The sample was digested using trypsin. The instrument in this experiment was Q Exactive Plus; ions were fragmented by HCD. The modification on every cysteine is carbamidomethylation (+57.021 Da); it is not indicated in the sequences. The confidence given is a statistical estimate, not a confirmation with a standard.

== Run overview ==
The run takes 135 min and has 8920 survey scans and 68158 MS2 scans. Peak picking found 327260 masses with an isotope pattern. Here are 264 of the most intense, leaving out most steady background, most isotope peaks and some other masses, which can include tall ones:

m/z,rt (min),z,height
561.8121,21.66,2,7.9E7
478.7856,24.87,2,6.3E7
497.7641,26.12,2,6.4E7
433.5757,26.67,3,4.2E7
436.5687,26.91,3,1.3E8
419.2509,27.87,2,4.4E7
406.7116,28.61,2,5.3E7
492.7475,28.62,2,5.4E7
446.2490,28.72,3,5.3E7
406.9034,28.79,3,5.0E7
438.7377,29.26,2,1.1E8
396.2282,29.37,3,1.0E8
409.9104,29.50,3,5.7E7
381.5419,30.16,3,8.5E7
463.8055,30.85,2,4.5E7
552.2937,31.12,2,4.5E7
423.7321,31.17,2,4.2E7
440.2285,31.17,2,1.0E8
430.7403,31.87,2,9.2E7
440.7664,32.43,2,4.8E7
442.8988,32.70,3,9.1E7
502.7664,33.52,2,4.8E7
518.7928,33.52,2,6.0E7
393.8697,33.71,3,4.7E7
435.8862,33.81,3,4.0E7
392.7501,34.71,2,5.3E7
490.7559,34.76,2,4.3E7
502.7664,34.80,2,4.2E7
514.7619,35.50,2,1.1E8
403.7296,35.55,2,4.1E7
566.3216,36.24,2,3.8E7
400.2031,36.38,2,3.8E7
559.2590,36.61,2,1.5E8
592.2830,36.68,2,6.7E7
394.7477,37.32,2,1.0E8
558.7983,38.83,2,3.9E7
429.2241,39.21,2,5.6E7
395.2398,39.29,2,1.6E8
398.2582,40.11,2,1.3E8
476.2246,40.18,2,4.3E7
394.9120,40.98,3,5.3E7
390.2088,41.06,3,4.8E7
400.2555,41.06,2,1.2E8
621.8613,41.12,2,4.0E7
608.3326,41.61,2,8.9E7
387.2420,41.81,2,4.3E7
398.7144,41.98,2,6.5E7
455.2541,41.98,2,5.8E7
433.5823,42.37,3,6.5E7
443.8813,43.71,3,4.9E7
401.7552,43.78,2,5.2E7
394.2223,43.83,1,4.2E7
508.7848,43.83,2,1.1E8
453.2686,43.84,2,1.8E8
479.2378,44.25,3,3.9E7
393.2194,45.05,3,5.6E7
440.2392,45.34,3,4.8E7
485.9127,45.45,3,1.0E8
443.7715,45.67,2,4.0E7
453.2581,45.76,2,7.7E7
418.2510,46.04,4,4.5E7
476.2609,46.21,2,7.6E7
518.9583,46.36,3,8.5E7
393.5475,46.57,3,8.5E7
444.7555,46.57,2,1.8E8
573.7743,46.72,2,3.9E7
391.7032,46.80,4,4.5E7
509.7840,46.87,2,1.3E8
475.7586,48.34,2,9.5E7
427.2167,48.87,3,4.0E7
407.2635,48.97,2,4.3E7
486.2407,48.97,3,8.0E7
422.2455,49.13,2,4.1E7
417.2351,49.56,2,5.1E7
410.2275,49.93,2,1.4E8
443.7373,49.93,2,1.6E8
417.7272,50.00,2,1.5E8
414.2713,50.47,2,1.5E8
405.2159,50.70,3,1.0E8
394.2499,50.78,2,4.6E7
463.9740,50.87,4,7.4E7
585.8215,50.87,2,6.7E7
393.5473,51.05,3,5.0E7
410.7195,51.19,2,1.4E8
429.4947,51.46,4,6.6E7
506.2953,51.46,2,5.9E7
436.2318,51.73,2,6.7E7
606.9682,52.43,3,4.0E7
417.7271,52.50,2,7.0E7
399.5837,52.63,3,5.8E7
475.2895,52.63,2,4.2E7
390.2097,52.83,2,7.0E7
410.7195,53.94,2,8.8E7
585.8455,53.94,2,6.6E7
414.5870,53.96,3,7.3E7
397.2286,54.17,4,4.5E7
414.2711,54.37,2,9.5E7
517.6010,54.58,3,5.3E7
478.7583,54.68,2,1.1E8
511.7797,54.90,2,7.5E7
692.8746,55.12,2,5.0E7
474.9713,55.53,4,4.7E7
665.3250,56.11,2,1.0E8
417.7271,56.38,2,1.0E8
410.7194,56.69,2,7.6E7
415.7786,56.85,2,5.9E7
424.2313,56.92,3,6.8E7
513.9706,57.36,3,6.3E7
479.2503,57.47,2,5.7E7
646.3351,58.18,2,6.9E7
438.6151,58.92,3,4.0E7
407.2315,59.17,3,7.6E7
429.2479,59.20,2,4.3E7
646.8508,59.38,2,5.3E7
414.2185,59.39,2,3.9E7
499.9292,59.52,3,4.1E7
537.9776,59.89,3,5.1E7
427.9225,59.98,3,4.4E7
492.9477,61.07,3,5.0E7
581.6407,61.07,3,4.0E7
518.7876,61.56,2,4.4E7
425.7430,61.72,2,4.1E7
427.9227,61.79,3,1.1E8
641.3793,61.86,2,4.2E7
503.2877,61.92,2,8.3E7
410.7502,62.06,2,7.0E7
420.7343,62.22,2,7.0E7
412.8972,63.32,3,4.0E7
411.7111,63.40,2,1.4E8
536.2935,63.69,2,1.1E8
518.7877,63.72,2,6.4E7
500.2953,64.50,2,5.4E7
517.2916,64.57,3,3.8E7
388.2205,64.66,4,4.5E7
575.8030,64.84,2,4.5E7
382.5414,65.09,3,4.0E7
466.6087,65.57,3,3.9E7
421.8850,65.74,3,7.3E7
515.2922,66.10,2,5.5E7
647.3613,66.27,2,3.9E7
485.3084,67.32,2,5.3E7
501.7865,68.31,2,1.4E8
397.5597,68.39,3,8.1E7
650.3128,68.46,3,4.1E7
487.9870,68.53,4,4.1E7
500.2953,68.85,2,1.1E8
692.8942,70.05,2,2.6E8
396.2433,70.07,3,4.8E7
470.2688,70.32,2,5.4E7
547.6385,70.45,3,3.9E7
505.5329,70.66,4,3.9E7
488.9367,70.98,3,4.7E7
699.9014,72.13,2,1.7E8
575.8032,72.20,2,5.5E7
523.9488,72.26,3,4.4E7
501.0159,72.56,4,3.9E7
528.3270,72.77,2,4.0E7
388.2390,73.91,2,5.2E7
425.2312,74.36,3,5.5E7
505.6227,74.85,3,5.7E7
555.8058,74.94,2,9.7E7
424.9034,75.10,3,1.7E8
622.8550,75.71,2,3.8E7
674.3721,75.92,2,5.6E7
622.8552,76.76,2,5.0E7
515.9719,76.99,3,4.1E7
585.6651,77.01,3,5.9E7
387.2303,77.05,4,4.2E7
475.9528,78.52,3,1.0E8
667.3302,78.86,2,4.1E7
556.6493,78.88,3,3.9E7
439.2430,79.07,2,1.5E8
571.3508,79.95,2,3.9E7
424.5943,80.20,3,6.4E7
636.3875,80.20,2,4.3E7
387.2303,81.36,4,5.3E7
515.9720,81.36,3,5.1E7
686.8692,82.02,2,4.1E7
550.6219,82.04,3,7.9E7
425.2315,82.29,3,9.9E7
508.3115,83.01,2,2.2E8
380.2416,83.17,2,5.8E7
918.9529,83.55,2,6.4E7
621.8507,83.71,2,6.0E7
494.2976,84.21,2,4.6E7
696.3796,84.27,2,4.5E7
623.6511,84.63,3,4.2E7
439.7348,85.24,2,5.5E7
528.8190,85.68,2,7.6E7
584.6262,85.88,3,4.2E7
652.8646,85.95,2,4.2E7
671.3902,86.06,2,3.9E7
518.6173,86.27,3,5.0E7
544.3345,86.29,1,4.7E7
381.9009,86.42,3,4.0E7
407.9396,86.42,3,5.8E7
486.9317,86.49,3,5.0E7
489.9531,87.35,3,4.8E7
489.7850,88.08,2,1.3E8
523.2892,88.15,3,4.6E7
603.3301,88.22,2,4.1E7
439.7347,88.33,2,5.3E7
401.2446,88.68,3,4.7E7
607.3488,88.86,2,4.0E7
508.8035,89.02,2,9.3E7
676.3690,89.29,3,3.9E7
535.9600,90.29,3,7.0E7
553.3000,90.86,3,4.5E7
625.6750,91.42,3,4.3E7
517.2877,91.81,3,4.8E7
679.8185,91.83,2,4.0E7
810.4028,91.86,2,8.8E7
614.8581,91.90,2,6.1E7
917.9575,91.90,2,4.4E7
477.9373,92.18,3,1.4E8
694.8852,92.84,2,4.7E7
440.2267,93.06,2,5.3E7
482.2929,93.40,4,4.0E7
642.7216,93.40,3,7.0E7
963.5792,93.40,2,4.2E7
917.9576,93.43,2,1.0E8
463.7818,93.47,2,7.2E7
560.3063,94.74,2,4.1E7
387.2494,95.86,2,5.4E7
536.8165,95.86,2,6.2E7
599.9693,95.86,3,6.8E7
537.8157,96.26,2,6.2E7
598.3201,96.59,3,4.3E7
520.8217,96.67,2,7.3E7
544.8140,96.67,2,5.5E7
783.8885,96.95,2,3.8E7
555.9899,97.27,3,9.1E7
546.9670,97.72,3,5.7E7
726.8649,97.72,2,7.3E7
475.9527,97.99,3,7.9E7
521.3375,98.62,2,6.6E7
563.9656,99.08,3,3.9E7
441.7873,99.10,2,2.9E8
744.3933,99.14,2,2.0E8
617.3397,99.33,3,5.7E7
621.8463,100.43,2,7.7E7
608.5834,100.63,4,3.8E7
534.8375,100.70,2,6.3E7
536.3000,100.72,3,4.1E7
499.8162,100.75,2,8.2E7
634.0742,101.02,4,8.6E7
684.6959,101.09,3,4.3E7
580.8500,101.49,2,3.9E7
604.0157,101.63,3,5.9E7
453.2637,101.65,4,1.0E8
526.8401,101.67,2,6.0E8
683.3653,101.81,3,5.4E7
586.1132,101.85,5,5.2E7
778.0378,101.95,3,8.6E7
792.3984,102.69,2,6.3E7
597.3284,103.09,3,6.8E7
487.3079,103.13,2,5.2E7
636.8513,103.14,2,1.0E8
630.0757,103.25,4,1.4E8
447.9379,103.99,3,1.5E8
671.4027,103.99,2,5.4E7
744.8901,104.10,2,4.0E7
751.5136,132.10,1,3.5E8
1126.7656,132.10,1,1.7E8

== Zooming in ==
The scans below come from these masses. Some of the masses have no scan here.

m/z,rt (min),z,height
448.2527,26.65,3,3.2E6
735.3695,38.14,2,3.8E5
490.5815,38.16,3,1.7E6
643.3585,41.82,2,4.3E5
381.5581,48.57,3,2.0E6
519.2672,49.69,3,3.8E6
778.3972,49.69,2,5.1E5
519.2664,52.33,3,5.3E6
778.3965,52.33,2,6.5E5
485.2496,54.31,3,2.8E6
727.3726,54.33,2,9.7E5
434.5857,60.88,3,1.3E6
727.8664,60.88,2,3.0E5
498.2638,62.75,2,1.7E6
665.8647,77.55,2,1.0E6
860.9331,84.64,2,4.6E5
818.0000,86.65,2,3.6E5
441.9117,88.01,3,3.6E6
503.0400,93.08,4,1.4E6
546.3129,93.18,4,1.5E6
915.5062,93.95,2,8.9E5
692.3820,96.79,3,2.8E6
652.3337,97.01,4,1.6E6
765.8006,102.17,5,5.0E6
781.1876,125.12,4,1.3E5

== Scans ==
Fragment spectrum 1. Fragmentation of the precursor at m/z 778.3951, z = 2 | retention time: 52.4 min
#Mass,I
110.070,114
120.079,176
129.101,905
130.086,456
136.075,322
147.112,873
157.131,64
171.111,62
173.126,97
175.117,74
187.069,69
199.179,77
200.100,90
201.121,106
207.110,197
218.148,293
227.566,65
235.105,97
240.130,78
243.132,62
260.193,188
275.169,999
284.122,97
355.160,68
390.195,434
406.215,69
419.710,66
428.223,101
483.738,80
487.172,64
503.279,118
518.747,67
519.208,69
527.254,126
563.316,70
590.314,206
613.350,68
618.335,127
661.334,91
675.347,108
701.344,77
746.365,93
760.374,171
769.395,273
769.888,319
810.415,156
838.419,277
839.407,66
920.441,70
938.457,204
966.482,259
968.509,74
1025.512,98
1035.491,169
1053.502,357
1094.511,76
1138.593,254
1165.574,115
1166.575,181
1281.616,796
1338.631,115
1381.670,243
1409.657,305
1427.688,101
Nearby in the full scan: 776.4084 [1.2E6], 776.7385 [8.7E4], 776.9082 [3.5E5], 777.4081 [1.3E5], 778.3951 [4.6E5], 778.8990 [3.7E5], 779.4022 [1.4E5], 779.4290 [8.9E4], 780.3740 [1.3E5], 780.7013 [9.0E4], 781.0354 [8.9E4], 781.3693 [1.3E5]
First choice: SFRAGVGYQSIDGAK
Estimated confidence: secure
Matched peaks:
m/z 120.079: Imm-F
m/z 129.101: y1-H2O
m/z 130.086: y1-NH3
m/z 136.075: Imm-Y
m/z 147.112: y1
m/z 201.121: y2-NH3
m/z 207.110: a2
m/z 218.148: y2
m/z 235.105: b2
m/z 275.169: y3
m/z 390.195: y4
m/z 419.710: b8²⁺
m/z 483.738: b9²⁺
m/z 503.279: y5
m/z 518.747: b10-NH3²⁺
m/z 527.254: b10²⁺
m/z 590.314: y6
m/z 618.335: b6
m/z 661.334: y13²⁺
m/z 675.347: b7
m/z 701.344: y7-NH3
m/z 769.395: precursor-H2O²⁺
m/z 769.888: precursor-NH3²⁺
m/z 810.415: a8
m/z 838.419: b8
m/z 920.441: y9-H2O
m/z 938.457: y9
m/z 966.482: b9
m/z 1025.512: a10
m/z 1035.491: b10-H2O
m/z 1053.502: b10
m/z 1138.593: a11
m/z 1165.574: y12
m/z 1166.575: b11
m/z 1281.616: b12
m/z 1338.631: b13
m/z 1381.670: a14
m/z 1409.657: b14

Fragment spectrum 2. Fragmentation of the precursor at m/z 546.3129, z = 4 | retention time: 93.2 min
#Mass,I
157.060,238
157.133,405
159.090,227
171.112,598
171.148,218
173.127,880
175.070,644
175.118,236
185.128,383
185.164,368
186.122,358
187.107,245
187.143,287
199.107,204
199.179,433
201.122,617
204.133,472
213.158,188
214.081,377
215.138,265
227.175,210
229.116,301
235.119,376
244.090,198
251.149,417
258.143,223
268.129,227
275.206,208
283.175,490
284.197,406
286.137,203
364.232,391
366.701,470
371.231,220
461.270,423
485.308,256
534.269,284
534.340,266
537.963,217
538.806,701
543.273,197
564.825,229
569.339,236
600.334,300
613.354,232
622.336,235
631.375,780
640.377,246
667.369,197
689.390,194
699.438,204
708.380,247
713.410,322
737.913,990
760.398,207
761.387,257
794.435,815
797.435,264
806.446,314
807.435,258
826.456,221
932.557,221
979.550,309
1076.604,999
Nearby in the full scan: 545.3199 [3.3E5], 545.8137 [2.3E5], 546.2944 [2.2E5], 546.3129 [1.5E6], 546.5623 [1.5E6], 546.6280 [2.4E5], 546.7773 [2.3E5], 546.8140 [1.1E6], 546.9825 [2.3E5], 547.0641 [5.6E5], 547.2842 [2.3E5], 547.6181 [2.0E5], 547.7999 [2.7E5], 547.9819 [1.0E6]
First choice: SSGILLHPTSLPGKYGIGSLGK
Estimated confidence: secure
Matched peaks:
m/z 157.060: b2-H2O
m/z 175.070: b2
m/z 186.122: y2-H2O
m/z 187.107: y2-NH3
m/z 204.133: y2
m/z 214.081: b3-H2O
m/z 258.143: internal-SGI
m/z 268.129: internal-PTS-H2O
m/z 283.175: internal-PGK
m/z 284.197: internal-GIL
m/z 286.137: internal-PTS
m/z 364.232: internal-LLH
m/z 461.270: y5
m/z 537.963: y16³⁺
m/z 538.806: y11²⁺
m/z 613.354: y18³⁺
m/z 631.375: y7
m/z 689.390: y14²⁺
m/z 737.913: y15²⁺
m/z 794.435: y8
m/z 797.435: y16-H2O²⁺
m/z 806.446: y16²⁺
m/z 979.550: y10
m/z 1076.604: y11

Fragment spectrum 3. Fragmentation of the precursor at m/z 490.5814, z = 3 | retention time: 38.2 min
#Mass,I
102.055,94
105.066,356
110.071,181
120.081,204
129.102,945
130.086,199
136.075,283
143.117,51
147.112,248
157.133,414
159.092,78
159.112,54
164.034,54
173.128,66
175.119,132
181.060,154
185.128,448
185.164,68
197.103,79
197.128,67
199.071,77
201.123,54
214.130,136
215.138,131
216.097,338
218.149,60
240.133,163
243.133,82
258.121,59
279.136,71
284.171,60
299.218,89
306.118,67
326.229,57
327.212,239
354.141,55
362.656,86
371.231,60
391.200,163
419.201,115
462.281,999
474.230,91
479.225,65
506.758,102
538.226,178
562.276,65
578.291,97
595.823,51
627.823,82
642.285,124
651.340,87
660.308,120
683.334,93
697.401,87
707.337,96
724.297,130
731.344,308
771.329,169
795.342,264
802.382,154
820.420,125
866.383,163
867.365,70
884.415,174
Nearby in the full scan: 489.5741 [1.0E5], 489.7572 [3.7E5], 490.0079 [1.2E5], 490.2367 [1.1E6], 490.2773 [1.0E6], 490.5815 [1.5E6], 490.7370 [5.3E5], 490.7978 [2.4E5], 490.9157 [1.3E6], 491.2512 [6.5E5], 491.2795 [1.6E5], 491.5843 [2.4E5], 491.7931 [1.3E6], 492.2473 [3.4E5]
First choice: SQIEKLEYNM(ox)AK
Estimated confidence: secure
Matched peaks:
m/z 102.055: Imm-E
m/z 129.102: y1-H2O
m/z 130.086: y1-NH3
m/z 136.075: Imm-Y
m/z 147.112: y1
m/z 199.071: b2-NH3
m/z 201.123: y2-NH3
m/z 216.097: b2
m/z 218.149: y2
m/z 479.225: y4
m/z 506.758: y8²⁺
m/z 562.276: y9-H2O²⁺
m/z 578.291: y5-CH4SO
m/z 595.823: y10-CH4SO²⁺
m/z 627.823: y10²⁺
m/z 642.285: y5
m/z 683.334: y11-NH3²⁺
m/z 707.337: y6-CH4SO
m/z 771.329: y6
m/z 820.420: y7-CH4SO
m/z 884.415: y7

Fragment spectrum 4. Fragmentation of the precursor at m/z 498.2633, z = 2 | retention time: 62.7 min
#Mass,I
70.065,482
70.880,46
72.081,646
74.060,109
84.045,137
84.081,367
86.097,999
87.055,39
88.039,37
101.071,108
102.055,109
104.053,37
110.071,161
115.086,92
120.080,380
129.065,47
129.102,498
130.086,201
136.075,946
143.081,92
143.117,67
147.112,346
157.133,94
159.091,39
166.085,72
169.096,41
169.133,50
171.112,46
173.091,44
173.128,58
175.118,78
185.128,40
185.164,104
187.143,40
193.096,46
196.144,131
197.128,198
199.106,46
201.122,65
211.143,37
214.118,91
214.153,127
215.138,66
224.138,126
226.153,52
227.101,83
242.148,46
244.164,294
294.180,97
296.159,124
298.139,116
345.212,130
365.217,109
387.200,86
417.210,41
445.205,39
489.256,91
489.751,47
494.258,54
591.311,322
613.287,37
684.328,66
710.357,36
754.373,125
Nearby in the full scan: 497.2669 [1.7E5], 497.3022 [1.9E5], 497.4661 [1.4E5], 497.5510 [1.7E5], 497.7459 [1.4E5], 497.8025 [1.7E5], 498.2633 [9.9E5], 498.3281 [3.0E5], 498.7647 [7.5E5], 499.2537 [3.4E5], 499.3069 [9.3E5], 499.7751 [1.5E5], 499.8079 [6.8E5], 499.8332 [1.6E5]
First choice: unidentified

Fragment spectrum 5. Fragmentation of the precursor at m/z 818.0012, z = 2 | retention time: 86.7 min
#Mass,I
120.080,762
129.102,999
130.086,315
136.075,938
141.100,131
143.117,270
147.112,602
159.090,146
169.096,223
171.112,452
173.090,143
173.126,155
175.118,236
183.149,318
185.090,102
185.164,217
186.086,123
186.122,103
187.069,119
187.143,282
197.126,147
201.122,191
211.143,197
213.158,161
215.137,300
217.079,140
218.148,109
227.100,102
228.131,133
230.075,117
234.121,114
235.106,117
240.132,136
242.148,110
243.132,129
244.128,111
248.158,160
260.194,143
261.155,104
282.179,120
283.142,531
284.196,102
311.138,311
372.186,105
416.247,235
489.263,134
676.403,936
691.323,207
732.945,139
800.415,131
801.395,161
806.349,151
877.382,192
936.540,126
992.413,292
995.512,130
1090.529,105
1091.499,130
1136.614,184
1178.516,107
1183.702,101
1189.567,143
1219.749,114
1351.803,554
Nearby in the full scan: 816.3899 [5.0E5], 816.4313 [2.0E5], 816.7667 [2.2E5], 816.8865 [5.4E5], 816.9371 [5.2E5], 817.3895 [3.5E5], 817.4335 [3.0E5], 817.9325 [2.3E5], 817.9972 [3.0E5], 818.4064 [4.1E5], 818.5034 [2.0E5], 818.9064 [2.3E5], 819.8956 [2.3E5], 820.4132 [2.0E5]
First choice: AVIPAAGLGTRVLPATK
Estimated confidence: favoured
Matched peaks:
m/z 129.102: y1-H2O
m/z 130.086: y1-NH3
m/z 143.117: a2
m/z 147.112: y1
m/z 171.112: b2
m/z 228.131: internal-GLG
m/z 240.132: internal-PAA
m/z 242.148: internal-AGL
m/z 248.158: y2
m/z 282.179: internal-IPA
m/z 284.196: b3
m/z 416.247: y4
m/z 676.403: y14²⁺
m/z 732.945: y15²⁺
m/z 1183.702: y12
m/z 1219.749: b13
m/z 1351.803: y14

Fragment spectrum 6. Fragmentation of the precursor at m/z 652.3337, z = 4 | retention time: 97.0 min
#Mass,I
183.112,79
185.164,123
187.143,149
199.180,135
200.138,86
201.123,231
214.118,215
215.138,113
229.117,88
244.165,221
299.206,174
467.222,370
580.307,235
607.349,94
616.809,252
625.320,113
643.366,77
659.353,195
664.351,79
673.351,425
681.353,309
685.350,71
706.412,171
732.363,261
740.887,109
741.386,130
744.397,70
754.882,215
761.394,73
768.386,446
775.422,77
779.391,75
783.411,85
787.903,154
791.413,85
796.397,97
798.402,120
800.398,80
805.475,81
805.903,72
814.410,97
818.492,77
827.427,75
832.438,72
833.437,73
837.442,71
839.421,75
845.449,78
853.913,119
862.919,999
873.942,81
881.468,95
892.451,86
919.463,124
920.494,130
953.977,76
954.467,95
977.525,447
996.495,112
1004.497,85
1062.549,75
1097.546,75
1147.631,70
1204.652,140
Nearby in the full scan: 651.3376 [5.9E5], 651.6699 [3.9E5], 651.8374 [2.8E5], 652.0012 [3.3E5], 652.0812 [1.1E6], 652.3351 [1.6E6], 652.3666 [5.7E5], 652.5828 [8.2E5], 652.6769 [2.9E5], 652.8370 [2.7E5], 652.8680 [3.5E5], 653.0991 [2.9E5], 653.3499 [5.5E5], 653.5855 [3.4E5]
First choice: EVPGRRGYPGYLYTDLSTIYER via the M+1 peak
Estimated confidence: probable
Matched peaks:
m/z 187.143: internal-TI-CO
m/z 201.123: a2
m/z 215.138: internal-TI
m/z 229.117: b2
m/z 467.222: y3
m/z 580.307: y4
m/z 616.809: b11²⁺
m/z 664.351: b12-H2O²⁺
m/z 673.351: b12²⁺
m/z 681.353: y5
m/z 754.882: b13²⁺
m/z 768.386: y6
m/z 796.397: b14-H2O²⁺
m/z 853.913: b15-H2O²⁺
m/z 862.919: b15²⁺
m/z 881.468: y7
m/z 919.463: b16²⁺
m/z 953.977: b17-H2O²⁺
m/z 954.467: b17-NH3²⁺
m/z 996.495: y8
m/z 1004.497: b18-H2O²⁺
m/z 1097.546: y9

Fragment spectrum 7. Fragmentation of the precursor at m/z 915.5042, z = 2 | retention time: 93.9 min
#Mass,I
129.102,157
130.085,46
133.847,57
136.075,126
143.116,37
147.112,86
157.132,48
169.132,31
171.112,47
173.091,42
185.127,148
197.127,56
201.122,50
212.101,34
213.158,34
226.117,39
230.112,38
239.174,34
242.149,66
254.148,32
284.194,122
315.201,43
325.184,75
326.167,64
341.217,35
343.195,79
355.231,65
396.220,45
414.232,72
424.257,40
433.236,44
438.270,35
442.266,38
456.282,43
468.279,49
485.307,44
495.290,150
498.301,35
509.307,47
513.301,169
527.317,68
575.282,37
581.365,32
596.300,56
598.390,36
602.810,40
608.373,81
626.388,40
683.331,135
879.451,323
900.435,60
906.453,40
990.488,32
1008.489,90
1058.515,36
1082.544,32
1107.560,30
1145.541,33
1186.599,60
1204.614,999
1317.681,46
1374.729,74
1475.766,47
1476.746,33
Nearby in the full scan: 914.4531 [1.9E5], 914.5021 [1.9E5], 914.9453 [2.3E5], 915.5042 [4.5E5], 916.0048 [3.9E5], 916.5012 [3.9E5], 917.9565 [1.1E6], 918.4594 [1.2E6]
First choice: ALVATGIPVEPVSYQGTK
Estimated confidence: secure
Matched peaks:
m/z 129.102: y1-H2O
m/z 130.085: y1-NH3
m/z 136.075: Imm-Y
m/z 143.116: internal-VA-CO
m/z 147.112: y1
m/z 157.132: a2
m/z 169.132: internal-PV-CO
m/z 171.112: internal-VA
m/z 173.091: internal-AT
m/z 185.127: b2
m/z 197.127: internal-PV
m/z 212.101: internal-ATG-H2O
m/z 213.158: internal-LV
m/z 230.112: internal-ATG
m/z 284.194: b3
m/z 326.167: internal-PVE
m/z 343.195: internal-ATGI
m/z 355.231: b4
m/z 433.236: y4
m/z 438.270: b5-H2O
m/z 456.282: b5
m/z 485.307: a6
m/z 495.290: b6-H2O
m/z 513.301: b6
m/z 575.282: internal-PVSYQ
m/z 596.300: y5
m/z 598.390: a7
m/z 602.810: y11²⁺
m/z 608.373: b7-H2O
m/z 626.388: b7
m/z 683.331: y6
m/z 879.451: y8
m/z 990.488: y9-H2O
m/z 1008.489: y9
m/z 1107.560: y10
m/z 1186.599: y11-H2O
m/z 1204.614: y11
m/z 1374.729: y13
m/z 1475.766: y14

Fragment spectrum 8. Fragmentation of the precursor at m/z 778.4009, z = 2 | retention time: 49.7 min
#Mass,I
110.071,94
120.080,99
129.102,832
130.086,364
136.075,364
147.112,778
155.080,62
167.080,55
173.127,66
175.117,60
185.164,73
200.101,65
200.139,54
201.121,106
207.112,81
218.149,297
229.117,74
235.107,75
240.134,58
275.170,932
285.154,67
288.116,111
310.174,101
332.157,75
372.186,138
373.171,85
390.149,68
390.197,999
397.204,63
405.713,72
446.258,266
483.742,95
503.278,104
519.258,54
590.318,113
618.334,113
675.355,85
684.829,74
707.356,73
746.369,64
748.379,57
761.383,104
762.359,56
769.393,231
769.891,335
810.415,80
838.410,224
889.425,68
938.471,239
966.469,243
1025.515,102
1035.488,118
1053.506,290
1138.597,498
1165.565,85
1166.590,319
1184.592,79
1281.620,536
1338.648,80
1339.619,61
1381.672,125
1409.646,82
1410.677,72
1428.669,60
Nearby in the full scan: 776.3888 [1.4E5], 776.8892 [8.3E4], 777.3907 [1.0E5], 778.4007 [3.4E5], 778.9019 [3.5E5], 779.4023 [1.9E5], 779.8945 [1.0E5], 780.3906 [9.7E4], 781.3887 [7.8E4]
The same precursor as scan 1, but 3 min earlier. Recurring here: that scan's b12, b13, y1, y2, y3, y4, y5 and y6.
First choice: SFRAGVGYQSIDGAK
Estimated confidence: secure
Matched peaks:
m/z 120.080: Imm-F
m/z 129.102: y1-H2O
m/z 130.086: y1-NH3
m/z 136.075: Imm-Y
m/z 147.112: y1
m/z 200.139: y2-H2O
m/z 201.121: y2-NH3
m/z 207.112: a2
m/z 218.149: y2
m/z 229.117: internal-ID
m/z 235.107: b2
m/z 275.170: y3
m/z 285.154: internal-AGVG
m/z 372.186: y4-H2O
m/z 373.171: y4-NH3
m/z 390.197: y4
m/z 483.742: b9²⁺
m/z 503.278: y5
m/z 519.258: b5
m/z 590.318: y6
m/z 618.334: b6
m/z 675.355: b7
m/z 769.393: precursor-H2O²⁺
m/z 769.891: precursor-H2O²⁺+i
m/z 838.410: b8
m/z 966.469: b9
m/z 1025.515: a10
m/z 1035.488: b10-H2O
m/z 1053.506: b10
m/z 1138.597: a11
m/z 1166.590: b11
m/z 1281.620: b12
m/z 1338.648: b13

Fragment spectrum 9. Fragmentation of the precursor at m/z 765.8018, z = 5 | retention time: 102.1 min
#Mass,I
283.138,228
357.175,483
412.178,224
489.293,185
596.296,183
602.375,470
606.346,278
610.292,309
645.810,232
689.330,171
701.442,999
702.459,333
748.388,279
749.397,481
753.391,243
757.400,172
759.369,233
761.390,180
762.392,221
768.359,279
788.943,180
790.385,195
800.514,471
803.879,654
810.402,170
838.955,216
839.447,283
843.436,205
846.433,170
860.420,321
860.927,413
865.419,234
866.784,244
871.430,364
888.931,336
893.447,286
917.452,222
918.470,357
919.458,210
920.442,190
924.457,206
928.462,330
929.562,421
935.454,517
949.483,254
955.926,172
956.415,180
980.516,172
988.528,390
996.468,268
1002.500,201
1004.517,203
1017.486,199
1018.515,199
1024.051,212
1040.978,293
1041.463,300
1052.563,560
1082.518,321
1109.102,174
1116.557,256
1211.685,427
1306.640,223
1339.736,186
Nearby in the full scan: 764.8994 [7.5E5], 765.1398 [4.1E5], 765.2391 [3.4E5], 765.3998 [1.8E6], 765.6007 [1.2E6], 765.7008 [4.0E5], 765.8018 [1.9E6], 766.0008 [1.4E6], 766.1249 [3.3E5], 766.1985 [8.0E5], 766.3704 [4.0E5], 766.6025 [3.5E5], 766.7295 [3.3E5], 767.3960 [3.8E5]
First choice: NELVHNIDFHASTGALGAGELTHVQPGQEVVIRWK via the M+2 peak
Estimated confidence: secure
Matched peaks:
m/z 283.138: internal-QPG
m/z 357.175: b3
m/z 412.178: internal-PGQE
m/z 489.293: y3
m/z 602.375: y4
m/z 606.346: y10²⁺
m/z 610.292: b10²⁺
m/z 645.810: b11²⁺
m/z 689.330: b12²⁺
m/z 701.442: y5
m/z 768.359: b14²⁺
m/z 800.514: y6
m/z 803.879: b15²⁺
m/z 838.955: y14²⁺
m/z 860.420: b16²⁺
m/z 860.927: b16²⁺+i
m/z 871.430: b25³⁺
m/z 888.931: b17²⁺
m/z 917.452: b8-H2O
m/z 924.457: b18²⁺
m/z 929.562: y7
m/z 935.454: b8
m/z 988.528: y17²⁺
m/z 1017.486: b20²⁺
m/z 1024.051: y18²⁺
m/z 1052.563: y19²⁺
m/z 1082.518: b9
m/z 1109.102: y20²⁺
m/z 1211.685: y10
m/z 1306.640: b25²⁺
m/z 1339.736: y11

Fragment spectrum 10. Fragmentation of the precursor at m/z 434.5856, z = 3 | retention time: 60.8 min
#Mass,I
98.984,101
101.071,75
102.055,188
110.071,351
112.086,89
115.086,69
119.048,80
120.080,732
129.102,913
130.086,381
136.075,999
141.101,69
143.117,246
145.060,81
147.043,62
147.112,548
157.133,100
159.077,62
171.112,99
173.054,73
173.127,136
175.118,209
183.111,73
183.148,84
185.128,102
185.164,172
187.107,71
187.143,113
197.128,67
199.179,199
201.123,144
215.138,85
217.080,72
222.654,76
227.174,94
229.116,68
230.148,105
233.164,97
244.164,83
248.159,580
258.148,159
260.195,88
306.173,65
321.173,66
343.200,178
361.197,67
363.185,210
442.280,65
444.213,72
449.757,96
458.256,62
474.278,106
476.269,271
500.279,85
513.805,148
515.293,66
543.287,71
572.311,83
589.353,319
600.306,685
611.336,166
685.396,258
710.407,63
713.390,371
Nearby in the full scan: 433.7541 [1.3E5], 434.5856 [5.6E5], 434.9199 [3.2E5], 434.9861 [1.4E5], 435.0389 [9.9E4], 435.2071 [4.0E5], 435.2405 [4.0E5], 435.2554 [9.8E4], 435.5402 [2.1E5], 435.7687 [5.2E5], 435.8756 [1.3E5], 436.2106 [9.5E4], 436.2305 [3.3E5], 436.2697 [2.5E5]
First choice: TGREVGILLDTK
Estimated confidence: secure
Matched peaks:
m/z 102.055: Imm-E
m/z 112.086: Imm-R-NH3
m/z 129.102: y1-H2O
m/z 130.086: y1-NH3
m/z 147.112: y1
m/z 159.077: b2
m/z 230.148: y2-H2O
m/z 248.159: y2
m/z 363.185: y3
m/z 444.213: b4
m/z 458.256: y4-H2O
m/z 476.269: y4
m/z 515.293: a5
m/z 543.287: b5
m/z 572.311: a6
m/z 589.353: y5
m/z 600.306: b6
m/z 685.396: a7
m/z 713.390: b7

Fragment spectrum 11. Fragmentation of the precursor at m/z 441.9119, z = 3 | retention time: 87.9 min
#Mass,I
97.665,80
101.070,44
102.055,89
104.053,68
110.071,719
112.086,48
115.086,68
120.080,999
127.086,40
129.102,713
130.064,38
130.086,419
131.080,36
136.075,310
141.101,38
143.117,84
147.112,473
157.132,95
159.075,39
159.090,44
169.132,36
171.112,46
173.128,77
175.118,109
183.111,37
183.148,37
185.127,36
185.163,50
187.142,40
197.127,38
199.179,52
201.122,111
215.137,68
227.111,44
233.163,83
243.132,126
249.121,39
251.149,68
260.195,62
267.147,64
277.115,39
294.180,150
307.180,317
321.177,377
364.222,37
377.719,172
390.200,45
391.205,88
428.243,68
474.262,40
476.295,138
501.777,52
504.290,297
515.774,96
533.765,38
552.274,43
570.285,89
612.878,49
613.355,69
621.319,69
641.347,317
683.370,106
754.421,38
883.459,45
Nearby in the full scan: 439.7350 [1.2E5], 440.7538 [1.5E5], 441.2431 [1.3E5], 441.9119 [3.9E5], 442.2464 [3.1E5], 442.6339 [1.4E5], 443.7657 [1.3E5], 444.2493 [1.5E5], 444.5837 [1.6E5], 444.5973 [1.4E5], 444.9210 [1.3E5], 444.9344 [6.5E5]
First choice: none found

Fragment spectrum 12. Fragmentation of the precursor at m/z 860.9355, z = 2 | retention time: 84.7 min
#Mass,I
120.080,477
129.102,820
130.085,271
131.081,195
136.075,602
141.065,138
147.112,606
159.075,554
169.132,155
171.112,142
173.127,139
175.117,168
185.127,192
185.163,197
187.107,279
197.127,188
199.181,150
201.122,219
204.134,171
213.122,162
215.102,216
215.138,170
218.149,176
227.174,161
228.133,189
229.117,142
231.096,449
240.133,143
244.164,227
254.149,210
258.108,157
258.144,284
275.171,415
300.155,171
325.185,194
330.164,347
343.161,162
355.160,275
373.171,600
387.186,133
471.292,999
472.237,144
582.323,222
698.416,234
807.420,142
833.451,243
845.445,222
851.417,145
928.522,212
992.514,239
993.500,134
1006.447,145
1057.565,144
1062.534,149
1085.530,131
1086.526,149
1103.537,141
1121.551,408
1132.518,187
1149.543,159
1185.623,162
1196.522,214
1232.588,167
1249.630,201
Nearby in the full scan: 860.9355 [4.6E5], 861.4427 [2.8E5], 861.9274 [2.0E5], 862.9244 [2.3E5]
First choice: SAVDVQEFM(ox)VQPVGAK
Estimated confidence: secure
Matched peaks:
m/z 120.080: Imm-F
m/z 129.102: y1-H2O
m/z 130.085: y1-NH3
m/z 131.081: a2
m/z 141.065: b2-H2O
m/z 147.112: y1
m/z 159.075: b2
m/z 169.132: internal-PV-CO
m/z 171.112: internal-AV
m/z 187.107: internal-VD-CO
m/z 197.127: internal-PV
m/z 201.122: y2-NH3
m/z 215.102: internal-VD
m/z 218.149: y2
m/z 228.133: internal-VQ
m/z 240.133: b3-H2O
m/z 254.149: internal-PVG
m/z 258.108: internal-QE
m/z 258.144: b3
m/z 275.171: y3
m/z 325.185: internal-VQP
m/z 343.161: internal-DVQ
m/z 355.160: b4-H2O
m/z 373.171: b4
m/z 471.292: y5
m/z 472.237: b5
m/z 582.323: y6-NH3
m/z 698.416: y7
m/z 845.445: y8
m/z 928.522: y9-CH4SO
m/z 992.514: y9
m/z 1057.565: y10-CH4SO
m/z 1103.537: y10-H2O
m/z 1121.551: y10
m/z 1185.623: y11-CH4SO
m/z 1232.588: y11-NH3
m/z 1249.630: y11

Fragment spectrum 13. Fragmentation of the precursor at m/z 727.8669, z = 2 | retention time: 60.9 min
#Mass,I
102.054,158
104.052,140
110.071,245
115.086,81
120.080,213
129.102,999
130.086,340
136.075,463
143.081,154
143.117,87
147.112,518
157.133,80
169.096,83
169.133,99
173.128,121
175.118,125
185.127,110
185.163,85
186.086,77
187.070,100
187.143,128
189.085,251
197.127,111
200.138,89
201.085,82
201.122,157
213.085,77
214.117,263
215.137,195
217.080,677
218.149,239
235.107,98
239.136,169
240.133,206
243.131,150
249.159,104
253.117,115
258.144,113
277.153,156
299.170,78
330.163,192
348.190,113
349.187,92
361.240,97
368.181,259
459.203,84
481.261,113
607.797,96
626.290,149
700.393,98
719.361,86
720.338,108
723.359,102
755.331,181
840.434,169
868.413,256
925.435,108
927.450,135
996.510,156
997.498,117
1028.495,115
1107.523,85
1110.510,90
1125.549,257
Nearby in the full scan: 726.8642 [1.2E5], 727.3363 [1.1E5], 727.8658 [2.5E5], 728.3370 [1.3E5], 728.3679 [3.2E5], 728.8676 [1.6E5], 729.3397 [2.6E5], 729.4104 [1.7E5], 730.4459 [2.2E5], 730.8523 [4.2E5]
First choice: SQ(deam)IEKLEYNMAK
Estimated confidence: secure
Matched peaks:
m/z 102.054: Imm-E
m/z 104.052: Imm-M
m/z 129.102: y1-H2O
m/z 130.086: y1-NH3
m/z 136.075: Imm-Y
m/z 147.112: y1
m/z 189.085: a2
m/z 200.138: y2-H2O
m/z 201.122: y2-NH3
m/z 217.080: b2
m/z 218.149: y2
m/z 330.163: b3
m/z 349.187: y3
m/z 459.203: b4
m/z 626.290: y5
m/z 755.331: y6
m/z 868.413: y7
m/z 996.510: y8
m/z 1125.549: y9

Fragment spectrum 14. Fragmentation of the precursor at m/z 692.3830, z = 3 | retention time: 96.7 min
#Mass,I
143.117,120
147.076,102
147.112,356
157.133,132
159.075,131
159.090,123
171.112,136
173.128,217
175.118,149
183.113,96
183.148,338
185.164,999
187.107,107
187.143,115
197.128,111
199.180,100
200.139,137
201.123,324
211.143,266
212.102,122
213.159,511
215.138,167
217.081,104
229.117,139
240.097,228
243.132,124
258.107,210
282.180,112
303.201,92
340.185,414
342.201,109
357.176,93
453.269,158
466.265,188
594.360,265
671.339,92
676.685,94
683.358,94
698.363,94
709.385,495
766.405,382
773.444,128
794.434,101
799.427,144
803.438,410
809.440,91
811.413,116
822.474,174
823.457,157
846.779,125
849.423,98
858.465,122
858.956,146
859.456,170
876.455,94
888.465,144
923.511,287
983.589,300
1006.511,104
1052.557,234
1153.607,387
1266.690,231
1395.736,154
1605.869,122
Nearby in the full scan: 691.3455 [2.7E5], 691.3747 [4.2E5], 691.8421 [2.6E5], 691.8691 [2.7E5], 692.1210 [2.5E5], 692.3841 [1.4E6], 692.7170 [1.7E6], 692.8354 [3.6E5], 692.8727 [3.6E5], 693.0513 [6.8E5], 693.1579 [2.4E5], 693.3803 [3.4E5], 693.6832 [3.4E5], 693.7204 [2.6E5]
First choice: IVEQPLELTETLN(deam)KYGVK
Estimated confidence: secure
Matched peaks:
m/z 147.112: y1
m/z 183.148: internal-PL-CO
m/z 185.164: a2
m/z 187.143: internal-LT-CO
m/z 197.128: internal-LT-H2O
m/z 201.123: internal-VE-CO
m/z 211.143: internal-PL
m/z 213.159: b2
m/z 215.138: internal-LT
m/z 229.117: internal-VE
m/z 240.097: internal-EQ-H2O
m/z 243.132: internal-LE
m/z 258.107: internal-EQ
m/z 303.201: y3
m/z 340.185: internal-PLE
m/z 342.201: b3
m/z 357.176: internal-VEQ
m/z 453.269: internal-PLEL
m/z 466.265: y4
m/z 594.360: y5
m/z 683.358: internal-PLELTE
m/z 698.363: y12²⁺
m/z 709.385: y6
m/z 794.434: y14-H2O²⁺
m/z 803.438: y14²⁺
m/z 809.440: b7
m/z 822.474: y7
m/z 858.465: y15-H2O²⁺
m/z 858.956: y15-NH3²⁺
m/z 859.456: y15-NH3²⁺+i
m/z 923.511: y8
m/z 1052.557: y9
m/z 1153.607: y10
m/z 1266.690: y11
m/z 1395.736: y12
m/z 1605.869: y14

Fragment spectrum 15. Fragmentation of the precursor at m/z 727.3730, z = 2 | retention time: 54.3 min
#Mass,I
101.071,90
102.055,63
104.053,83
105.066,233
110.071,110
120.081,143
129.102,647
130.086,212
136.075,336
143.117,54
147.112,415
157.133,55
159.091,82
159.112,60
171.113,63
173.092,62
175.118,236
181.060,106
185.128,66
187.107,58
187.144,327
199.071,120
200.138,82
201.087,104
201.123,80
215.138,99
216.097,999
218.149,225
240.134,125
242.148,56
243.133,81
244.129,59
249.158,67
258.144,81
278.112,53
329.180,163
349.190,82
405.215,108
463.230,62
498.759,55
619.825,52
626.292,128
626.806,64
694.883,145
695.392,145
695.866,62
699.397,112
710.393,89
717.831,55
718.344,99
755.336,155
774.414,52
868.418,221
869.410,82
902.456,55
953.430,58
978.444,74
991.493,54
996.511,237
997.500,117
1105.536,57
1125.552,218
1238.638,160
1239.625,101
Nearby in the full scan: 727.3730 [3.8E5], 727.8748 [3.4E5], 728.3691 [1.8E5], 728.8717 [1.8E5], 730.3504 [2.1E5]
Compared with scan 13, the neutral mass is about 0.99 Da lighter. The peaks in common include that scan's y1, y2, y3, y5, y6, y7, y8 and y9. Shifted by that mass: that scan's b2 to 216.097, b3 to 329.180.
First choice: SQIEKLEYNMAK
Estimated confidence: secure
Matched peaks:
m/z 101.071: Imm-Q
m/z 102.055: Imm-E
m/z 104.053: Imm-M
m/z 129.102: y1-H2O
m/z 130.086: y1-NH3
m/z 136.075: Imm-Y
m/z 147.112: y1
m/z 199.071: b2-NH3
m/z 200.138: y2-H2O
m/z 201.123: y2-NH3
m/z 215.138: internal-IE-CO
m/z 216.097: b2
m/z 218.149: y2
m/z 240.134: internal-EK-H2O
m/z 242.148: internal-QI
m/z 243.133: internal-IE
m/z 258.144: internal-EK
m/z 278.112: internal-YN
m/z 329.180: b3
m/z 349.190: y3
m/z 463.230: y4
m/z 498.759: y8²⁺
m/z 619.825: y10²⁺
m/z 626.292: y5
m/z 699.397: b6
m/z 755.336: y6
m/z 868.418: y7
m/z 991.493: b8
m/z 996.511: y8
m/z 1105.536: b9
m/z 1125.552: y9
m/z 1238.638: y10

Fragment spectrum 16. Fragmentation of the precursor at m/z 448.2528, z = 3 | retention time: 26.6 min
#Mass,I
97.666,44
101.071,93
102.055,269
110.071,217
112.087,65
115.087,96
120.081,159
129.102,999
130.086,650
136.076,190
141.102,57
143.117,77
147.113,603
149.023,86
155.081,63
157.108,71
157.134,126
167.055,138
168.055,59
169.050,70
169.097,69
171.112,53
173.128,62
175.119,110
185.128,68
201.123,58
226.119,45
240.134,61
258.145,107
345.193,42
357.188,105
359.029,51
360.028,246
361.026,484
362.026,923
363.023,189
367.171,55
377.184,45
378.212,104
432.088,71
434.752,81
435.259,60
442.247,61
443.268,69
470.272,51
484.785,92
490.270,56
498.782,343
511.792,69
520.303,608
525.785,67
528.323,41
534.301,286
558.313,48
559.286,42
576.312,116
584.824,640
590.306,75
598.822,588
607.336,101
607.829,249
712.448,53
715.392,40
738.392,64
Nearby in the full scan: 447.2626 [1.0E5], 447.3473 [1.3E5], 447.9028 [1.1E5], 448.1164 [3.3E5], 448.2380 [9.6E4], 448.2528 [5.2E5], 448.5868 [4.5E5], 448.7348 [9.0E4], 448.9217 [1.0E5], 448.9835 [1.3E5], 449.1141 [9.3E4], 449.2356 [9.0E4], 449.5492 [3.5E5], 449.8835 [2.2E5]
First choice: RAELERLQAEK
Estimated confidence: secure
Matched peaks:
m/z 101.071: Imm-Q
m/z 102.055: Imm-E
m/z 112.087: Imm-R-NH3
m/z 129.102: y1-H2O
m/z 130.086: y1-NH3
m/z 147.113: y1
m/z 258.145: y2-H2O
m/z 357.188: b3
m/z 378.212: b6²⁺
m/z 434.752: b7²⁺
m/z 442.247: precursor-H2O³⁺
m/z 470.272: b4
m/z 490.270: b8-NH3²⁺
m/z 498.782: b8²⁺
m/z 525.785: b9-NH3²⁺
m/z 534.301: b9²⁺
m/z 584.824: y10-H2O²⁺
m/z 590.306: b10-NH3²⁺
m/z 598.822: b10²⁺
m/z 738.392: b6-NH3

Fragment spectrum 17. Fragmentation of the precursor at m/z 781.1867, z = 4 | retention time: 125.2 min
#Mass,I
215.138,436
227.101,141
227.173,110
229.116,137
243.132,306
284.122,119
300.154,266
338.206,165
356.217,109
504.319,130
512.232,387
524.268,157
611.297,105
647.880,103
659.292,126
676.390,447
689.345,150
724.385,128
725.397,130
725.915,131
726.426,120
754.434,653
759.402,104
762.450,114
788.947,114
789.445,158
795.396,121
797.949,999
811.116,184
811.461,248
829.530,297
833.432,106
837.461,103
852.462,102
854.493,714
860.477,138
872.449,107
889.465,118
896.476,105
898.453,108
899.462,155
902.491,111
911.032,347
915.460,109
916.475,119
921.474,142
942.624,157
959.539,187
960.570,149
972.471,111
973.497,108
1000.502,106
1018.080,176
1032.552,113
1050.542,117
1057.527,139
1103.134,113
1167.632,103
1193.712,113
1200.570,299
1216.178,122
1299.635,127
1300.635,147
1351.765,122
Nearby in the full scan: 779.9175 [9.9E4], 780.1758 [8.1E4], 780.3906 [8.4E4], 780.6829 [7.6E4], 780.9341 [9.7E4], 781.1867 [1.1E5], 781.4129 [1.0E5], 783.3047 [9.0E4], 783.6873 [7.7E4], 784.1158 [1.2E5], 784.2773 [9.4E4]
First choice: EILADFPEGLDVLISGVGTGGHLSGVARVLK via the M+2 peak
Estimated confidence: secure
Matched peaks:
m/z 215.138: a2
m/z 227.101: internal-PE
m/z 227.173: internal-IL
m/z 229.116: internal-LD
m/z 243.132: b2
m/z 284.122: internal-PEG
m/z 300.154: internal-LAD
m/z 338.206: b3-H2O
m/z 356.217: b3
m/z 512.232: internal-PEGLD
m/z 524.268: b5-H2O
m/z 611.297: internal-PEGLDV
m/z 647.880: y13²⁺
m/z 676.390: y14²⁺
m/z 689.345: b6
m/z 725.915: y15²⁺
m/z 754.434: y16²⁺
m/z 788.947: y17-H2O²⁺
m/z 789.445: y17-NH3²⁺
m/z 797.949: y17²⁺
m/z 811.116: y25³⁺
m/z 829.530: y8
m/z 854.493: y18²⁺
m/z 911.032: y19²⁺
m/z 960.570: y20²⁺
m/z 972.471: b9
m/z 1018.080: y21²⁺
m/z 1103.134: y23²⁺
m/z 1193.712: y12
m/z 1200.570: b11
m/z 1216.178: y25²⁺
m/z 1299.635: b12
m/z 1300.635: b12+i
m/z 1351.765: y14

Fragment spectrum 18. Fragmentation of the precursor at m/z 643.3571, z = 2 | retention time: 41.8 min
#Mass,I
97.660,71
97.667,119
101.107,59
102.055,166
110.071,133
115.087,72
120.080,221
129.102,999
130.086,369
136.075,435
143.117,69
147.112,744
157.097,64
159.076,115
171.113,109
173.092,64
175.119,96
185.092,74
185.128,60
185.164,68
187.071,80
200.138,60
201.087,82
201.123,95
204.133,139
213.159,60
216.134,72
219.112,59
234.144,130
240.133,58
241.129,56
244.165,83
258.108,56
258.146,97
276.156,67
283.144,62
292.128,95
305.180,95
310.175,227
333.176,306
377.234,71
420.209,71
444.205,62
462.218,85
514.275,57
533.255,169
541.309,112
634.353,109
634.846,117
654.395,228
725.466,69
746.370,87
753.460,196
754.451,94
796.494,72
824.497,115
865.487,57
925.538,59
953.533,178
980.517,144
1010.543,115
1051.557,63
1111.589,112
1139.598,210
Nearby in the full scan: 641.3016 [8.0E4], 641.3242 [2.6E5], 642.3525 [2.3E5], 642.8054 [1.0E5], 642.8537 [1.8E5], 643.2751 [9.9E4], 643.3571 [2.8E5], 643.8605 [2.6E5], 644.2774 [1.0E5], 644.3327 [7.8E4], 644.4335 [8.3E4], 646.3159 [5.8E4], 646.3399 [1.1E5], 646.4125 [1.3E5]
First choice: REAAILVAEGEK
Estimated confidence: probable
Matched peaks:
m/z 101.107: Imm-K
m/z 102.055: Imm-E
m/z 129.102: y1-H2O
m/z 130.086: y1-NH3
m/z 147.112: y1
m/z 258.108: internal-AEG
m/z 258.146: y2-H2O
m/z 276.156: y2
m/z 333.176: y3
m/z 377.234: b7²⁺
m/z 444.205: y4-H2O
m/z 462.218: y4
m/z 533.255: y5
m/z 541.309: b5
m/z 634.353: precursor-H2O²⁺
m/z 634.846: precursor-NH3²⁺
m/z 654.395: b6
m/z 725.466: a7
m/z 753.460: b7
m/z 824.497: b8
m/z 953.533: b9
m/z 1111.589: y11-H2O
m/z 1139.598: b11

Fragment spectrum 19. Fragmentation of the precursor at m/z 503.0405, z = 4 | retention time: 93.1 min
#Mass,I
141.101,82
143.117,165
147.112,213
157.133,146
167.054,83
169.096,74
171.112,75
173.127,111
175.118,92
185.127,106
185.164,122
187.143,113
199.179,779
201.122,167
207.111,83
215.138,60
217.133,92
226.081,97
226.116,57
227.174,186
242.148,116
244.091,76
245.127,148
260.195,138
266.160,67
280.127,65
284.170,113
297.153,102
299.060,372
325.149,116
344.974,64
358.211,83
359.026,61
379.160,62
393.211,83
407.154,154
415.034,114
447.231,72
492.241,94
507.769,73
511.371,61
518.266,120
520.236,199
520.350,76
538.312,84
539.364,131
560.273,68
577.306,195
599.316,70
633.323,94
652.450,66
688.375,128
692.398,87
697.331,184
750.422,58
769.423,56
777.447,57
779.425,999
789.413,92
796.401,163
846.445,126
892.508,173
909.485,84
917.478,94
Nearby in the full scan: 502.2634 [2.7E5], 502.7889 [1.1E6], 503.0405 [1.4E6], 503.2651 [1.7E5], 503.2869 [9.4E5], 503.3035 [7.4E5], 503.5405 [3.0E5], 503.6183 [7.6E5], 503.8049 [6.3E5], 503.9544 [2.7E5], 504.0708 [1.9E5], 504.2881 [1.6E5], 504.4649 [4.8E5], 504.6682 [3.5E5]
First choice: ENVIVGRLIPAGTGLAYHK via the M+1 peak
Estimated confidence: secure
Matched peaks:
m/z 147.112: y1
m/z 226.081: b2-H2O
m/z 244.091: b2
m/z 266.160: y2-H2O
m/z 284.170: y2
m/z 325.149: b3-H2O
m/z 447.231: y3
m/z 507.769: y10²⁺
m/z 518.266: y4
m/z 688.375: y6
m/z 750.422: b7-H2O
m/z 789.413: y7
m/z 846.445: y8
m/z 917.478: y9

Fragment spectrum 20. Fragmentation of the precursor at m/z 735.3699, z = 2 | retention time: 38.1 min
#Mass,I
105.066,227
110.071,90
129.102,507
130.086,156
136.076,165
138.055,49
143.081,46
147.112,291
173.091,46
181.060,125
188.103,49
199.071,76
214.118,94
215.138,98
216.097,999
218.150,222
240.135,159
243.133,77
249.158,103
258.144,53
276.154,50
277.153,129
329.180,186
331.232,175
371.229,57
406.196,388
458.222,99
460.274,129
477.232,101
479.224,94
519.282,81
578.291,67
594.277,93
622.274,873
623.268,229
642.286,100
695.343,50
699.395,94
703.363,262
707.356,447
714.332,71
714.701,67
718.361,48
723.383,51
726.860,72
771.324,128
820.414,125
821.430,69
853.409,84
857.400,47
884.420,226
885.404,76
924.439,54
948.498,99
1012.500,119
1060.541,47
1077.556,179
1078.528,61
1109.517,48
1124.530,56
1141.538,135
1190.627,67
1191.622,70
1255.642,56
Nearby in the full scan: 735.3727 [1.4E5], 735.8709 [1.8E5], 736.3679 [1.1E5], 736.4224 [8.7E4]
Same neutral mass as scan 3, at another charge and at about the same time. Recurring here: scan 3's b2, y1, y2, y4, y5, y6 and y7.
First choice: SQIEKLEYNM(ox)AK
Estimated confidence: secure
Matched peaks:
m/z 129.102: y1-H2O
m/z 130.086: y1-NH3
m/z 136.076: Imm-Y
m/z 147.112: y1
m/z 188.103: a2
m/z 199.071: b2-NH3
m/z 216.097: b2
m/z 218.150: y2
m/z 329.180: b3
m/z 371.229: internal-IEK
m/z 406.196: internal-LEY
m/z 458.222: b4
m/z 479.224: y4
m/z 578.291: y5-CH4SO
m/z 642.286: y5
m/z 699.395: b6
m/z 703.363: precursor-CH4SO²⁺
m/z 726.860: precursor-NH3²⁺
m/z 771.324: y6
m/z 820.414: y7-CH4SO
m/z 884.420: y7
m/z 1012.500: y8
m/z 1077.556: y9-CH4SO
m/z 1124.530: y9-NH3
m/z 1141.538: y9
m/z 1190.627: y10-CH4SO
m/z 1191.622: y10-CH4SO+i

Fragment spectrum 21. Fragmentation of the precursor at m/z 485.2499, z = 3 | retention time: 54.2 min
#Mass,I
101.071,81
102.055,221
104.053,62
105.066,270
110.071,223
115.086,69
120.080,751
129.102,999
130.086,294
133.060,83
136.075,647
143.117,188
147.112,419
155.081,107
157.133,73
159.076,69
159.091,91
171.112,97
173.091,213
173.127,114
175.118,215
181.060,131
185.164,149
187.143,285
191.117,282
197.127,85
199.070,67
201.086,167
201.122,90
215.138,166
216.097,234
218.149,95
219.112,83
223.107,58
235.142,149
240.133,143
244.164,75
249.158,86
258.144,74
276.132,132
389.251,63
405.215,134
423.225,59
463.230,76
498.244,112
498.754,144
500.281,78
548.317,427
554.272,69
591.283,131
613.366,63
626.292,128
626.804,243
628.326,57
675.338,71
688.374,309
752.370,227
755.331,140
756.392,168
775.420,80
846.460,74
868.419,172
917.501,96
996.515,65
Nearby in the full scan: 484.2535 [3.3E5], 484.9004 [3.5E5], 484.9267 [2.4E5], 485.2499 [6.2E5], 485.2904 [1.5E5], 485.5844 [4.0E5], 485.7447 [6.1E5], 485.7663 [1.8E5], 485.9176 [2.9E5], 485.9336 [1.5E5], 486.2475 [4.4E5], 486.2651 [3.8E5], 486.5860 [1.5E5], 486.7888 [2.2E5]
Same neutral mass as scan 15, at another charge and at about the same time. The peaks in common include that scan's y1, y2, y4, y5, y6, y7, y8 and y8²⁺.
First choice: SQIEKLEYNMAK
Estimated confidence: secure
Matched peaks:
m/z 101.071: Imm-Q
m/z 102.055: Imm-E
m/z 104.053: Imm-M
m/z 129.102: y1-H2O
m/z 130.086: y1-NH3
m/z 136.075: Imm-Y
m/z 147.112: y1
m/z 199.070: b2-NH3
m/z 201.122: y2-NH3
m/z 216.097: b2
m/z 218.149: y2
m/z 463.230: y4
m/z 498.754: y8²⁺
m/z 554.272: y9-H2O²⁺
m/z 626.292: y5
m/z 675.338: y11-NH3²⁺
m/z 755.331: y6
m/z 868.419: y7
m/z 996.515: y8

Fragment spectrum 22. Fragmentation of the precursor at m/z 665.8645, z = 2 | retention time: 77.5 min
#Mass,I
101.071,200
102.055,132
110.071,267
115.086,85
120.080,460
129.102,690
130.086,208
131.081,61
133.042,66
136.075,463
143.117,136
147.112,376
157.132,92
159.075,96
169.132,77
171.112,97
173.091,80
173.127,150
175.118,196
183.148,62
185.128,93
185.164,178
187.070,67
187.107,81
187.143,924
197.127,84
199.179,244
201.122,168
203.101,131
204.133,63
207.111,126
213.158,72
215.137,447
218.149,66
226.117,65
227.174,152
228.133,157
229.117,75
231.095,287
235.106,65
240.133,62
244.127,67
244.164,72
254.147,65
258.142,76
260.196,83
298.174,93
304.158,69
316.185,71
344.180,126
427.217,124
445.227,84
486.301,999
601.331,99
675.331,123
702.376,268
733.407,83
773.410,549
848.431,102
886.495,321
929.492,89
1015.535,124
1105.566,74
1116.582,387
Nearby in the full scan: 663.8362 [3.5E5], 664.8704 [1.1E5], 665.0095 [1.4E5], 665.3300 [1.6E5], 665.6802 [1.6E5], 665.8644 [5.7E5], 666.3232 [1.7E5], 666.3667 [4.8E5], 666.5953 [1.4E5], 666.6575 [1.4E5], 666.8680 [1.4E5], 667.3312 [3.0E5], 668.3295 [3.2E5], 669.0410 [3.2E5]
First choice: TITELATDPITR
Estimated confidence: secure
Matched peaks:
m/z 102.055: Imm-E
m/z 157.132: internal-LA-CO
m/z 173.091: internal-AT
m/z 175.118: y1
m/z 185.128: internal-LA
m/z 187.143: a2
m/z 197.127: b2-H2O
m/z 203.101: internal-TE-CO
m/z 215.137: b2
m/z 231.095: internal-TE
m/z 298.174: b3-H2O
m/z 316.185: b3
m/z 344.180: internal-ITE
m/z 427.217: b4-H2O
m/z 445.227: b4
m/z 486.301: y4
m/z 601.331: y5
m/z 702.376: y6
m/z 773.410: y7
m/z 886.495: y8
m/z 1015.535: y9
m/z 1116.582: y10

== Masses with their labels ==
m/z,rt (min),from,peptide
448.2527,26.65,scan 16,RAELERLQAEK
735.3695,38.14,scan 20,SQIEKLEYNM(ox)AK
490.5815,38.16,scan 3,SQIEKLEYNM(ox)AK
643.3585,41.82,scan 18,REAAILVAEGEK
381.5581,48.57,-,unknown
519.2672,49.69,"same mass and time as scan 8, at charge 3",SFRAGVGYQSIDGAK
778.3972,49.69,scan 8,SFRAGVGYQSIDGAK
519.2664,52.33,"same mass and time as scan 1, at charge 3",SFRAGVGYQSIDGAK
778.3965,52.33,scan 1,SFRAGVGYQSIDGAK
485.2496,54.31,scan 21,SQIEKLEYNMAK
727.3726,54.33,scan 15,SQIEKLEYNMAK
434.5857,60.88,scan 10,TGREVGILLDTK
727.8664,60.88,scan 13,SQ(deam)IEKLEYNMAK
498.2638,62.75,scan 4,unknown
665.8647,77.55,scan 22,TITELATDPITR
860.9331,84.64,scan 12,SAVDVQEFM(ox)VQPVGAK
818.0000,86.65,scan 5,AVIPAAGLGTRVLPATK (uncertain)
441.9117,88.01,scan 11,unknown
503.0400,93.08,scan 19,ENVIVGRLIPAGTGLAYHK via the M+1 peak
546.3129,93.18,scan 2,SSGILLHPTSLPGKYGIGSLGK
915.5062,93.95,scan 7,ALVATGIPVEPVSYQGTK
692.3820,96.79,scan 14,IVEQPLELTETLN(deam)KYGVK
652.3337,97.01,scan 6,EVPGRRGYPGYLYTDLSTIYER via the M+1 peak
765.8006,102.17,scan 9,NELVHNIDFHASTGALGAGELTHVQPGQEVVIRWK via the M+2 peak
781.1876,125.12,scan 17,EILADFPEGLDVLISGVGTGGHLSGVARVLK via the M+2 peak